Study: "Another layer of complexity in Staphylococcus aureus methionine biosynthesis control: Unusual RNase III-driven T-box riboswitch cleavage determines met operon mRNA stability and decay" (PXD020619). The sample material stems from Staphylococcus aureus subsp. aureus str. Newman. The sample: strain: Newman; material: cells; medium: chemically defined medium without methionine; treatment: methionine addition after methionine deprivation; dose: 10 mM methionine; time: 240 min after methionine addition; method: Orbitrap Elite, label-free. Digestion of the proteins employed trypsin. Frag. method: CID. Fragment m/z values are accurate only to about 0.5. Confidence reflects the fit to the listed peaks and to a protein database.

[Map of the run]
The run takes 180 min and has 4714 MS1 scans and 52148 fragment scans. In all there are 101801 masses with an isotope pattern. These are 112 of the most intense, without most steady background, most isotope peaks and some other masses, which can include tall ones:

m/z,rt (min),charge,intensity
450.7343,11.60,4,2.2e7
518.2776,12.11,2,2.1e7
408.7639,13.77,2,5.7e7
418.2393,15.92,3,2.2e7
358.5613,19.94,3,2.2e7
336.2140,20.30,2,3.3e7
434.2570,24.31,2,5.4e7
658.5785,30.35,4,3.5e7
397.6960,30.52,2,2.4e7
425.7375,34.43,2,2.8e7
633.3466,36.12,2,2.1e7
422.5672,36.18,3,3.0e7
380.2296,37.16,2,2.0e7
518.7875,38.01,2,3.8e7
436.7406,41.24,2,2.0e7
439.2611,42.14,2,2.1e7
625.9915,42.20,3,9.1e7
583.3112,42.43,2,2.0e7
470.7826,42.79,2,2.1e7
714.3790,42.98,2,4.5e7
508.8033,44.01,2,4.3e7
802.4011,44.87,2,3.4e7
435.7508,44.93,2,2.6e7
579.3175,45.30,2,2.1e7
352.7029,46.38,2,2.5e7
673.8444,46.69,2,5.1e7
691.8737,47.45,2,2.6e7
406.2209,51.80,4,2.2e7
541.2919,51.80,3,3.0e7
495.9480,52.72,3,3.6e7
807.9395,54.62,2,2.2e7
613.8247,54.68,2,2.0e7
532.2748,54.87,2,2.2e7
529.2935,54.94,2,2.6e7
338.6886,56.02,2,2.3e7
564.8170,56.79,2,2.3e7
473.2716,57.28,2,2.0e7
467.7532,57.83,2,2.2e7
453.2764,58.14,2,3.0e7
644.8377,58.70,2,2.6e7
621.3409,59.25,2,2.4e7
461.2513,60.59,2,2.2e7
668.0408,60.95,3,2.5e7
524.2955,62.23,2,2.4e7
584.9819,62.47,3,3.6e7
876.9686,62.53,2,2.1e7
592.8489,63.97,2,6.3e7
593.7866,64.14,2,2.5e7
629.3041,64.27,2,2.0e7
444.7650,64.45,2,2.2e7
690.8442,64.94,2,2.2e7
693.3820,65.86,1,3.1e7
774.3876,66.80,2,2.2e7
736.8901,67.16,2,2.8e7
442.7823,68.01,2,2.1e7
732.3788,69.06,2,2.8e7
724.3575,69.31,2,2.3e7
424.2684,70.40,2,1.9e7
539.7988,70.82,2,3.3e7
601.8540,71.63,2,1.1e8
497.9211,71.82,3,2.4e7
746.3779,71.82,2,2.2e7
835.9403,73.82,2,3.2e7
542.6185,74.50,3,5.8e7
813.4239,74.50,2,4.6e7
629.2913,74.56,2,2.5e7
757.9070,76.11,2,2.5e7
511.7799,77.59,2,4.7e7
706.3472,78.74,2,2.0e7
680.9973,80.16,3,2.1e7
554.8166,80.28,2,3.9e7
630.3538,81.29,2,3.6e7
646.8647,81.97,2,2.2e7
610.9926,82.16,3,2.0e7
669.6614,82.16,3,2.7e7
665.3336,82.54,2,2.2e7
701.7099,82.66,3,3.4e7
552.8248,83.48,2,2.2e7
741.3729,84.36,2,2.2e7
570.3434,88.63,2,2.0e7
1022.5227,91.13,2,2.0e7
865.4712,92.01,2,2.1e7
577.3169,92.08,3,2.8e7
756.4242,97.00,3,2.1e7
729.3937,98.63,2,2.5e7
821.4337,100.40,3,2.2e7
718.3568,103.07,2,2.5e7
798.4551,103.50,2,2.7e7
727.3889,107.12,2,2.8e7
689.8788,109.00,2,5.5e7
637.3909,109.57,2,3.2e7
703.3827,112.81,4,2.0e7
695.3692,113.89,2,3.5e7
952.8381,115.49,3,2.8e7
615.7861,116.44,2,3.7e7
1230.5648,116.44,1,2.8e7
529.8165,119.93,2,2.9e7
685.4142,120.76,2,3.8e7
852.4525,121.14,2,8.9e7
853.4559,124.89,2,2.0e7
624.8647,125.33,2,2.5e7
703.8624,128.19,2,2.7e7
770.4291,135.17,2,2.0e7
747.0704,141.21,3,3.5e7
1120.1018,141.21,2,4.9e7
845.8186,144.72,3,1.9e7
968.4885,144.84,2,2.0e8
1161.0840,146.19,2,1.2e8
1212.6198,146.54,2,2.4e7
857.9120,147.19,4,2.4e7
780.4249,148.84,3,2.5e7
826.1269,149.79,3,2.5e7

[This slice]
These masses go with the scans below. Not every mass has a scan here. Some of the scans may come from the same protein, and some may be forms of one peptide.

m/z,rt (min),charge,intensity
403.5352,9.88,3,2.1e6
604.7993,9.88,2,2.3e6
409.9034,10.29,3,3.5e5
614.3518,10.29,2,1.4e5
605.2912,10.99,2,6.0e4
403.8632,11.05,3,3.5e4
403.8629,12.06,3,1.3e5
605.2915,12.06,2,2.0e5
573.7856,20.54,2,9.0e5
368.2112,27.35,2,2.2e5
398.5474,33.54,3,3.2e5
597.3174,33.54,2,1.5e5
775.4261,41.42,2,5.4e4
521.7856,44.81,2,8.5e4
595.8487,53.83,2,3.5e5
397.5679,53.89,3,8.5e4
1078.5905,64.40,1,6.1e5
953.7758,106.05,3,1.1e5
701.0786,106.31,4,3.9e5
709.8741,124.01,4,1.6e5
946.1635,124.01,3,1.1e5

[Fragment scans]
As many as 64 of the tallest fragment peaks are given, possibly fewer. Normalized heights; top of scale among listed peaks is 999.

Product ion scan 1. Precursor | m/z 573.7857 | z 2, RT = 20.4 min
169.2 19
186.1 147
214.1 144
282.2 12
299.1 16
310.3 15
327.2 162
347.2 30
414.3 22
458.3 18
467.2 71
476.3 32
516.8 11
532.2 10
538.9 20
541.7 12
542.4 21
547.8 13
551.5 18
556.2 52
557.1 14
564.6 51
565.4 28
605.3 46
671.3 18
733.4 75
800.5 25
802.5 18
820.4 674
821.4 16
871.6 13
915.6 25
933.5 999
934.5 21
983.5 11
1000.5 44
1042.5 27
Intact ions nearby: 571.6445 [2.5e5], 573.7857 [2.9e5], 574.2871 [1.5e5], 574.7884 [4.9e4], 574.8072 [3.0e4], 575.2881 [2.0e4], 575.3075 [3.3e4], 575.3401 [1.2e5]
Assignment: NVISQEEAEK
Confidence: 0.99
Source protein: Organic hydroperoxide resistance protein-like (SAV0828, Q99VH8)
Annotated peaks: 186.1 a2, 214.1 b2, 327.2 b3, 347.2 y3, 414.3 b4, 467.2 y8^2, 476.3 y4, 542.4 b5, 605.3 y5, 671.3 b6, 733.4 y6, 800.5 b7, 820.4 y7, 821.4 y7 iso1, 915.6 y8-H2O, 933.5 y8, 934.5 y8 iso1, 1000.5 b9

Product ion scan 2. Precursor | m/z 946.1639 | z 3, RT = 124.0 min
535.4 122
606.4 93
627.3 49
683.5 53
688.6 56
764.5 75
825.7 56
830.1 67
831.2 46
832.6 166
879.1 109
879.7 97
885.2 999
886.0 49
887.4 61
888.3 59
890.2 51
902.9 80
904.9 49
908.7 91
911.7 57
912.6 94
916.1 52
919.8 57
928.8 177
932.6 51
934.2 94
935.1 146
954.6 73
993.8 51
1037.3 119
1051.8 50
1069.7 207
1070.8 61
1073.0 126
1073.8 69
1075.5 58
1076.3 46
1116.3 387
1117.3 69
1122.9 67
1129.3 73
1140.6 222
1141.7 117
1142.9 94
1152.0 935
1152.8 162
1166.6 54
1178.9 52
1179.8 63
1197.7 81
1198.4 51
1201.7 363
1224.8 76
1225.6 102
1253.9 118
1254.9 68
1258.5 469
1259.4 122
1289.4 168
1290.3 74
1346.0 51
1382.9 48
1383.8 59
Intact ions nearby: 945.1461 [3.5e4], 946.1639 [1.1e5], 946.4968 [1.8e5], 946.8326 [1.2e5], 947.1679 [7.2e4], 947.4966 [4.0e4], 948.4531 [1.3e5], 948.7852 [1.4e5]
Assignment: IAHNVASASVLDYLELADEHSIVELK
Confidence: 0.99
Source protein: Uncharacterized protein (NWMN_0954, A0A0H3K7D4)
Annotated peaks: 535.4 b5, 606.4 b6, 688.6 y6, 764.5 b8, 825.7 y7, 830.1 y14^2, 908.7 y25^3, 932.6 b10-H2O, 935.1 y16-H2O^2, 954.6 y8, 993.8 y17^2, 1037.3 y18^2, 1069.7 y9, 1070.8 y9 iso1, 1073.0 y19^2, 1116.3 y20^2, 1140.6 y10, 1141.7 y10 iso1, 1152.0 y21^2, 1224.8 b23^2, 1253.9 y11, 1254.9 y11 iso1, 1258.5 y23^2, 1289.4 b24^2, 1346.0 b25^2, 1382.9 y12

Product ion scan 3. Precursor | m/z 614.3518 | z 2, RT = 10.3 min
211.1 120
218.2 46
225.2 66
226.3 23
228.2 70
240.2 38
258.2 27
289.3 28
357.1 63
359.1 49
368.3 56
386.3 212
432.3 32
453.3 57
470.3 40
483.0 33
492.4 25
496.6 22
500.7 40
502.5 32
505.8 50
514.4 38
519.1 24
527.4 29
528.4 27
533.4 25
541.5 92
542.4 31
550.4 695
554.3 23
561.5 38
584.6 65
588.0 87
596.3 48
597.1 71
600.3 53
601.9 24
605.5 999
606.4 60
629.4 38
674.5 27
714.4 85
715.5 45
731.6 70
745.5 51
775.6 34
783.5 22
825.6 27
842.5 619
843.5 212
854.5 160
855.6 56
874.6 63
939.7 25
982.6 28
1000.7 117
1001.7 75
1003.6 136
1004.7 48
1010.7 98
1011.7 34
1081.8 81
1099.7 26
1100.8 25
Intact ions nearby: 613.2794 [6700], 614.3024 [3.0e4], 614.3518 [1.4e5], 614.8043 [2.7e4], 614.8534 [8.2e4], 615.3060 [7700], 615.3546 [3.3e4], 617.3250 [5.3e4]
Assignment: ARPQFNKPAAK
Confidence: 0.99
Source protein: Fibrinogen-binding protein (fib, A6QG59)
Annotated peaks: 211.1 b2-NH3, 218.2 y2, 228.2 b2, 289.3 y3, 368.3 y4-H2O, 386.3 y4, 453.3 b4, 514.4 y5, 541.5 b10^2, 600.3 b5, 605.5 p-H2O^2, 714.4 b6, 715.5 b6 iso1, 775.6 y7, 825.6 b7-NH3, 842.5 b7, 843.5 b7 iso1, 939.7 b8, 1000.7 y9, 1001.7 y9 iso1, 1010.7 b9, 1011.7 b9 iso1, 1081.8 b10

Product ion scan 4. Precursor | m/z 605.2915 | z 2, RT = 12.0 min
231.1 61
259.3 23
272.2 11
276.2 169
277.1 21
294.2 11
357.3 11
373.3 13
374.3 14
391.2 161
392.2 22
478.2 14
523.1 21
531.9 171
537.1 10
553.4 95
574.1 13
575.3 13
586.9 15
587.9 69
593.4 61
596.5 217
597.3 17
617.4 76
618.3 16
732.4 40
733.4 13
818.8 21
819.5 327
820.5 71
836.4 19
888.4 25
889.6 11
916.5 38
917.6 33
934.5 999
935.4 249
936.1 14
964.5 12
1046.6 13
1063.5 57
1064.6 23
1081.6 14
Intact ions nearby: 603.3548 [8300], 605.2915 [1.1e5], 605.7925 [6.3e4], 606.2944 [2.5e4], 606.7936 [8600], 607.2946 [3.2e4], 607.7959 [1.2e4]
Assignment: FKN[+0.9840]SDNEQVK
Confidence: 0.99
Source protein: Uncharacterized protein (NWMN_1526, A0A0H3KGW2)
Annotated peaks: 259.3 b2-NH3, 276.2 b2, 391.2 b3, 392.2 b3 iso1, 531.9 y9^2, 575.3 b5-H2O, 593.4 b5, 596.5 p-H2O^2, 617.4 y5, 618.3 y5 iso1, 732.4 y6, 733.4 y6 iso1, 819.5 y7, 820.5 y7 iso1, 836.4 b7, 916.5 y8-H2O, 934.5 y8, 935.4 y8 iso1, 964.5 b8, 1063.5 b9, 1064.6 b9 iso1

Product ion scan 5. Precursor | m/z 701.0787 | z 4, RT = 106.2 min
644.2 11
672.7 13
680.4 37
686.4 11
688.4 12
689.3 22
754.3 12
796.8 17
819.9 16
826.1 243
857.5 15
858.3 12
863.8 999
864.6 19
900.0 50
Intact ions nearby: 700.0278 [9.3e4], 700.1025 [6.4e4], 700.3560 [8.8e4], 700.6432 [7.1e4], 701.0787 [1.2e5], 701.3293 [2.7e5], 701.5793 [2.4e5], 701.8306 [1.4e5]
Assignment: NVISQEEAEKYLQMAHEFC[+57.0215]PYSK
Confidence: 0.60
Source protein: Organic hydroperoxide resistance protein-like (SAV0828, Q99VH8), if the peptide is right
Annotated peaks: 826.1 y20^3, 863.8 y21^3

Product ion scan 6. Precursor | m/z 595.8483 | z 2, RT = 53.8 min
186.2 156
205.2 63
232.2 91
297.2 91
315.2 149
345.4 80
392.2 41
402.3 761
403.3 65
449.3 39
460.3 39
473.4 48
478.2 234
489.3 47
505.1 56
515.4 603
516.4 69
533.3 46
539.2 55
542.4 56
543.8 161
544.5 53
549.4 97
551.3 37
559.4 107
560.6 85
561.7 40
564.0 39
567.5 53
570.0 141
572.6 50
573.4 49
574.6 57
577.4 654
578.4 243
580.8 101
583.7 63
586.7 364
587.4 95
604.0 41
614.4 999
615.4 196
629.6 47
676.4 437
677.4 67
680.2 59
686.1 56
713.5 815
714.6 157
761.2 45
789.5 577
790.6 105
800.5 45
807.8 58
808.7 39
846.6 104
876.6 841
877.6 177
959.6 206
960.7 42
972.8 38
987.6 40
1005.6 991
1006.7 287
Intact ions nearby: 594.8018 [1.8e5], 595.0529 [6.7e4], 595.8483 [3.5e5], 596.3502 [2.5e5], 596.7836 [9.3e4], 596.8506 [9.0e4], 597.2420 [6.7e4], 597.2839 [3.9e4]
Assignment: GKEYVVIGLGR
Confidence: 0.99
Source protein: Uncharacterized protein (NWMN_0954, A0A0H3K7D4)
Annotated peaks: 186.2 b2, 232.2 y2, 297.2 b3-H2O, 315.2 b3, 345.4 y3, 402.3 y4, 403.3 y4 iso1, 460.3 b4-H2O, 478.2 b4, 515.4 y5, 516.4 y5 iso1, 549.4 a5, 559.4 b5-H2O, 567.5 y10^2, 577.4 b5, 578.4 b5 iso1, 586.7 p-H2O^2, 614.4 y6, 615.4 y6 iso1, 676.4 b6, 677.4 b6 iso1, 713.5 y7, 714.6 y7 iso1, 789.5 b7, 790.6 b7 iso1, 846.6 b8, 876.6 y8, 877.6 y8 iso1, 959.6 b9, 960.7 b9 iso1, 987.6 y9-H2O, 1005.6 y9, 1006.7 y9 iso1

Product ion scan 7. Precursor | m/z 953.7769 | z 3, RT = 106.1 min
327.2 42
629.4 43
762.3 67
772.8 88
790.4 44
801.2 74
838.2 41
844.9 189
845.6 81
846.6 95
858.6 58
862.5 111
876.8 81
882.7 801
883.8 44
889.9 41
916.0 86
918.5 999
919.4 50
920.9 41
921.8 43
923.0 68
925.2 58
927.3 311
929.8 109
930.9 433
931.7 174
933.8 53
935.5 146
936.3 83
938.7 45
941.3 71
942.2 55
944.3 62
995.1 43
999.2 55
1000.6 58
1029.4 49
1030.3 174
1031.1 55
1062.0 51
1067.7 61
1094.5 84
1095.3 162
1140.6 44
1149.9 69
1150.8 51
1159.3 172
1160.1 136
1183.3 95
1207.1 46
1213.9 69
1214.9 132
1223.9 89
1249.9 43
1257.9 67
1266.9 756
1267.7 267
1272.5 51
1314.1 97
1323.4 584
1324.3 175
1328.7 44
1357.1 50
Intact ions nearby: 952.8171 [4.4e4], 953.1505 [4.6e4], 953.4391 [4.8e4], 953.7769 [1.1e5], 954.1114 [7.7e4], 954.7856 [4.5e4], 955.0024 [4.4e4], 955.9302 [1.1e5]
Assignment: NVISQEEAEK[+58.0055]YLQMAHEFC[+57.0215]PYSK
Confidence: 0.35
Source protein: Organic hydroperoxide resistance protein-like (SAV0828, Q99VH8), if the peptide is right
Annotated peaks: 327.2 b3, 801.2 y6, 882.7 y21^3, 916.0 y22^3, 930.9 y14^2, 995.1 y15^2, 1000.6 b9, 1030.3 b17^2, 1067.7 y8, 1094.5 b18-H2O^2, 1095.3 y17^2 or b18-NH3^2, 1159.3 y18^2, 1183.3 b19^2, 1223.9 y19^2, 1266.9 y20^2, 1314.1 b21^2, 1323.4 y21^2, 1357.1 b22^2

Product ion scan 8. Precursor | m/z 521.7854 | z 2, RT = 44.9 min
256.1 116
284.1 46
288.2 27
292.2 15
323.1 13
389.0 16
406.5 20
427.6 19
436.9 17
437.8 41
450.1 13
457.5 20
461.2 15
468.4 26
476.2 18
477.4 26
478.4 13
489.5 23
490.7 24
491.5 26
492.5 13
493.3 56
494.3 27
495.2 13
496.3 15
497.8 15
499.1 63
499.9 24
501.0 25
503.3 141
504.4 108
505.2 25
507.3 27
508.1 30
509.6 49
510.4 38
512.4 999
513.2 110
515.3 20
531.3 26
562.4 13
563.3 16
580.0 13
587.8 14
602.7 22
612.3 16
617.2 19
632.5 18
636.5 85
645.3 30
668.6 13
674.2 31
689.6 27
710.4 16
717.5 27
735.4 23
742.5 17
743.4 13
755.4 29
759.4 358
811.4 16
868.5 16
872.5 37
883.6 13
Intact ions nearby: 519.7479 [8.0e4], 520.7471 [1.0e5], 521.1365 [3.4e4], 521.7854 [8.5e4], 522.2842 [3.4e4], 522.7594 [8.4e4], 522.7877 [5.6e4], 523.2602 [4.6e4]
Assignment: AVLNGADNLR
Confidence: 0.35
Source protein: Extracellular matrix-binding protein ebh (ebh_1, A0A6H4S8V0), if the peptide is right
Annotated peaks: 256.1 a3, 284.1 b3, 288.2 y2, 512.4 p-H2O^2, 645.3 y6, 755.4 b8, 759.4 y7, 872.5 y8

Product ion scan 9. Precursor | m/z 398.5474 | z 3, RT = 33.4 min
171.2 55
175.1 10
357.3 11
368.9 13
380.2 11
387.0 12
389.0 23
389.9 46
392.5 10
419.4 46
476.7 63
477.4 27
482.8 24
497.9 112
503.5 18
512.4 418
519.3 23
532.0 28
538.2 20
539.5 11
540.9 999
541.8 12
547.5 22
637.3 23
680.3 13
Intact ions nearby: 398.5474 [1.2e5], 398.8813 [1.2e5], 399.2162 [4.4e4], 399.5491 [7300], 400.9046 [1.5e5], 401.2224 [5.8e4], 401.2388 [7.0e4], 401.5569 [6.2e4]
Assignment: IGADTVVHPER
Confidence: 0.99
Source protein: Uncharacterized protein (NWMN_0954, A0A0H3K7D4)
Annotated peaks: 171.2 b2, 419.4 y7^2, 476.7 y8^2, 512.4 y9^2, 532.0 y10-H2O^2, 540.9 y10^2, 637.3 y5

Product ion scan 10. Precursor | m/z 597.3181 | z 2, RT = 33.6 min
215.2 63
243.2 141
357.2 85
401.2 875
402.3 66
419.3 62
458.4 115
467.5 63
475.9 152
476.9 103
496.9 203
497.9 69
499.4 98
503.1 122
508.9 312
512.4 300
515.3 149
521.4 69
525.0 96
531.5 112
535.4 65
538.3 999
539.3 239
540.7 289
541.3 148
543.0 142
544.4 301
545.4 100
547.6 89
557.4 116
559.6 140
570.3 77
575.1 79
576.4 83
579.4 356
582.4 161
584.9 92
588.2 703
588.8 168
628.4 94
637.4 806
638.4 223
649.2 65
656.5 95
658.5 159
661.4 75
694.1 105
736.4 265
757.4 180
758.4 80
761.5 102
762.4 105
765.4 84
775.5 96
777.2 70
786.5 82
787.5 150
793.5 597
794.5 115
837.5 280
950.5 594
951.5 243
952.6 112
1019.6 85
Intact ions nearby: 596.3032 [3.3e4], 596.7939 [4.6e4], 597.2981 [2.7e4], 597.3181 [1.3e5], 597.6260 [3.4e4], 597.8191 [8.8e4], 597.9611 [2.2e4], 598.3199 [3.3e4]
Same neutral mass as scan 9, in a different charge state and at about the same time. Recurring here: that scan's y5, y7^2 and y9^2.
Assignment: IGADTVVHPER
Confidence: 0.99
Source protein: Uncharacterized protein (NWMN_0954, A0A0H3K7D4)
Annotated peaks: 357.2 b4, 401.2 y3, 402.3 y3 iso1, 419.3 y7^2, 458.4 b5, 512.4 y9^2, 521.4 y4-NH3, 538.3 y4, 557.4 b6, 588.2 p-H2O^2, 637.4 y5, 656.5 b7, 736.4 y6, 765.4 a8, 793.5 b8, 794.5 b8 iso1, 837.5 y7, 1019.6 b10

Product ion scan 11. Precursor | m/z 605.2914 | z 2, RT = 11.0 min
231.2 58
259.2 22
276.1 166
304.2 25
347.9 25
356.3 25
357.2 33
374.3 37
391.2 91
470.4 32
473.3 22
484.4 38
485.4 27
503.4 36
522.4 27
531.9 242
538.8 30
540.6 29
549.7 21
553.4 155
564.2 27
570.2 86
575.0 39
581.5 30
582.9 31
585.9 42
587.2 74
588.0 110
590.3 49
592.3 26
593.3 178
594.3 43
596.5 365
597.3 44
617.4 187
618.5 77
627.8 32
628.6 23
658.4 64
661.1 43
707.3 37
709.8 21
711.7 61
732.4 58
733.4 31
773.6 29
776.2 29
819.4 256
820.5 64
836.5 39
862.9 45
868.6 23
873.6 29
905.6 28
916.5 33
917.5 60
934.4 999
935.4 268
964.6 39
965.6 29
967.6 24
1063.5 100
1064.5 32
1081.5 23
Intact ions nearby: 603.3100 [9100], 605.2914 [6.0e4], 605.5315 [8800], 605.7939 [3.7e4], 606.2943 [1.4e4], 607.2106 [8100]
The same precursor as scan 4. The peaks in common include that scan's b5, b7, b9, y5, y6, y7, y8 and y9^2.
Assignment: FKN[+0.9840]SDNEQVK
Confidence: 0.98
Source protein: Uncharacterized protein (NWMN_1526, A0A0H3KGW2)
Annotated peaks: 259.2 b2-NH3, 276.1 b2, 356.3 y3-H2O, 357.2 y3-NH3, 374.3 y3, 391.2 b3, 503.4 y4, 531.9 y9^2, 593.3 b5, 594.3 b5 iso1, 596.5 p-H2O^2, 617.4 y5, 618.5 y5 iso1, 707.3 b6, 732.4 y6, 733.4 y6 iso1, 819.4 y7, 820.5 y7 iso1, 836.5 b7, 916.5 y8-H2O, 934.4 y8, 935.4 y8 iso1, 1063.5 b9, 1064.5 b9 iso1

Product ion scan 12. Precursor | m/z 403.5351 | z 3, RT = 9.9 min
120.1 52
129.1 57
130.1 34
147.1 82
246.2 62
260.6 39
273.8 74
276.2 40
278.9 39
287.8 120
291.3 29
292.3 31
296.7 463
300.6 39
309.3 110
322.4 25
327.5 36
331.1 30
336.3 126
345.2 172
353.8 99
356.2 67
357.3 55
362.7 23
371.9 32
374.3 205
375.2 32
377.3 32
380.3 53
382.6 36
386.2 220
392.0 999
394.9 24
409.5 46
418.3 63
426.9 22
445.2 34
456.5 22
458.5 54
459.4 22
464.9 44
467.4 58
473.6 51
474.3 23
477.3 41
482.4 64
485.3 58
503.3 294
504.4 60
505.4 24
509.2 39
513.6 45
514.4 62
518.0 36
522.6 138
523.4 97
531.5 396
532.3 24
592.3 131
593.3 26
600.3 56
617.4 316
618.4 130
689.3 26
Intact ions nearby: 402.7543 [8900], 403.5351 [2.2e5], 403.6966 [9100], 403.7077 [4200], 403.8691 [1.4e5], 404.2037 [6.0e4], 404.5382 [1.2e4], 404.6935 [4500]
Against scan 11, this peptide measures about 0.98 Da lighter. Recurring here: that scan's b2, y3, y4, y5 and y9^2.
Assignment: FKNSDNEQVK
Confidence: 0.99
Source protein: Uncharacterized protein (NWMN_1526, A0A0H3KGW2)
Annotated peaks: 147.1 y1, 246.2 y2, 276.2 b2, 287.8 b5-H2O^2, 296.7 b5^2, 309.3 y5^2, 353.8 b6^2, 374.3 y3, 375.2 y3 iso1, 477.3 b4, 485.3 y4-H2O, 503.3 y4, 504.4 y4 iso1, 531.5 y9^2, 592.3 b5, 593.3 b5 iso1, 617.4 y5, 618.4 y5 iso1

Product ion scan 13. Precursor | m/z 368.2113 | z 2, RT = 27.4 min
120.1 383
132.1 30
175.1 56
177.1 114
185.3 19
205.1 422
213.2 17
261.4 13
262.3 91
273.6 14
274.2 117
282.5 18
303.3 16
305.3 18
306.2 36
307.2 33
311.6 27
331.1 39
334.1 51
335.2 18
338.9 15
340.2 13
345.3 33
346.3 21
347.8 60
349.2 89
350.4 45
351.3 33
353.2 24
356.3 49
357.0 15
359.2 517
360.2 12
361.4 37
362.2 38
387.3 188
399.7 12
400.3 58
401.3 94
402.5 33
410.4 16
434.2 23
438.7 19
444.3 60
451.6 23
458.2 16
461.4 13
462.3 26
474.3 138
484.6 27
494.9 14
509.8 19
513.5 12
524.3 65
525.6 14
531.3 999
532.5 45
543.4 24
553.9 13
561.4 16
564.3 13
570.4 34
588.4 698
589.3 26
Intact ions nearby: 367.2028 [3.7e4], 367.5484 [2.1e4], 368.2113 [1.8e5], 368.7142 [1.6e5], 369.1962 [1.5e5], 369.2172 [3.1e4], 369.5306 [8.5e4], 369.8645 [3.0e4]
Assignment: FGGSIVR
Confidence: 0.99
Source protein: Uncharacterized protein (NWMN_0954, A0A0H3K7D4)
Annotated peaks: 175.1 y1, 177.1 a2, 205.1 b2, 262.3 b3, 274.2 y2, 331.1 b4-H2O, 349.2 b4, 359.2 p-H2O^2, 387.3 y3, 434.2 a5, 444.3 b5-H2O, 462.3 b5, 474.3 y4, 531.3 y5, 532.5 y5 iso1, 543.4 b6-H2O, 570.4 y6-H2O, 588.4 y6, 589.3 y6 iso1

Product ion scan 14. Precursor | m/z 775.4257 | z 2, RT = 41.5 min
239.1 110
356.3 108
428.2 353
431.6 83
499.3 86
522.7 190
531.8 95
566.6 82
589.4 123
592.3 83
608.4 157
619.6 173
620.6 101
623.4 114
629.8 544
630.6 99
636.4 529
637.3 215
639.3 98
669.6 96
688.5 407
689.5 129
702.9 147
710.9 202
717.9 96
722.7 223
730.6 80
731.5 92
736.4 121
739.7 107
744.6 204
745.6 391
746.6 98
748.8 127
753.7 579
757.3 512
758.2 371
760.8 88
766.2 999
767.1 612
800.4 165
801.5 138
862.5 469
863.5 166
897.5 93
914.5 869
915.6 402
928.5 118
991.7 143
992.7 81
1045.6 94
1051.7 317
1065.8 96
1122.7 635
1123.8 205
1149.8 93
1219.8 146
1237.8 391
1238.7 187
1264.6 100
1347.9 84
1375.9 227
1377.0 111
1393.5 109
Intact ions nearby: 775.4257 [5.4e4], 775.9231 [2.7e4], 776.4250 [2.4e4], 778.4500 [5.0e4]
Assignment: [+57.0215]-VRDAHPEVTLTVR
Confidence: 0.80
Source protein: Organic hydroperoxide resistance protein-like (SAV0828, Q99VH8), if the peptide is right
Annotated peaks: 428.2 b3, 499.3 b4, 531.8 b9^2, 589.4 y5, 608.4 a5, 619.6 y11^2, 636.4 b5, 637.3 b5 iso1, 688.5 y6, 689.5 y6 iso1, 766.2 p-H2O^2, 862.5 b7, 863.5 b7 iso1, 897.5 y8-NH3, 914.5 y8, 915.6 y8 iso1, 1045.6 b9-NH3, 1051.7 y9, 1122.7 y10, 1123.8 y10 iso1, 1237.8 y11, 1238.7 y11 iso1, 1375.9 b12, 1377.0 b12 iso1

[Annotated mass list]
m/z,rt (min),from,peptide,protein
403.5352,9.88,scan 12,FKNSDNEQVK,Uncharacterized protein (A0A0H3KGW2)
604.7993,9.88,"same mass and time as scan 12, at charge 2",FKNSDNEQVK,Uncharacterized protein (A0A0H3KGW2)
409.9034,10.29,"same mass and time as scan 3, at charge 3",ARPQFNKPAAK,fib
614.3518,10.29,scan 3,ARPQFNKPAAK,fib
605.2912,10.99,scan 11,FKN[+0.9840]SDNEQVK,Uncharacterized protein (A0A0H3KGW2)
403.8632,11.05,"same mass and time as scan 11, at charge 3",FKN[+0.9840]SDNEQVK,Uncharacterized protein (A0A0H3KGW2)
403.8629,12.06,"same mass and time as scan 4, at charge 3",FKN[+0.9840]SDNEQVK,Uncharacterized protein (A0A0H3KGW2)
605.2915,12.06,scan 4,FKN[+0.9840]SDNEQVK,Uncharacterized protein (A0A0H3KGW2)
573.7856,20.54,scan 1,NVISQEEAEK,SAV0828
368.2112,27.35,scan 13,FGGSIVR,Uncharacterized protein (A0A0H3K7D4)
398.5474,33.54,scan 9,IGADTVVHPER,Uncharacterized protein (A0A0H3K7D4)
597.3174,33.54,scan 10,IGADTVVHPER,Uncharacterized protein (A0A0H3K7D4)
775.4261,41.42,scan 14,[+57.0215]-VRDAHPEVTLTVR (uncertain),"SAV0828, if the peptide is right"
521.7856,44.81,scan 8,AVLNGADNLR (only a guess),"Extracellular matrix-binding protein ebh (A0A6H4S8V0), if the peptide is right"
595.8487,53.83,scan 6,GKEYVVIGLGR,Uncharacterized protein (A0A0H3K7D4)
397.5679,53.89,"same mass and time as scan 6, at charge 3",GKEYVVIGLGR,Uncharacterized protein (A0A0H3K7D4)
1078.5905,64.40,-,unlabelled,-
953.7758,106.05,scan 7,NVISQEEAEK[+58.0055]YLQMAHEFC[+57.0215]PYSK (only a guess),"SAV0828, if the peptide is right"
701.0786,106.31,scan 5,NVISQEEAEKYLQMAHEFC[+57.0215]PYSK (uncertain),"SAV0828, if the peptide is right"
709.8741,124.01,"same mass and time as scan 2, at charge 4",IAHNVASASVLDYLELADEHSIVELK,Uncharacterized protein (A0A0H3K7D4)
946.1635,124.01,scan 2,IAHNVASASVLDYLELADEHSIVELK,Uncharacterized protein (A0A0H3K7D4)

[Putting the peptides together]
- Scans 2, 6, 9, 10 and 13: 4 peptides of Uncharacterized protein (NWMN_0954, A0A0H3K7D4). These scans cover residues 2-19, 112-122 and 128-153 of its 220 residues.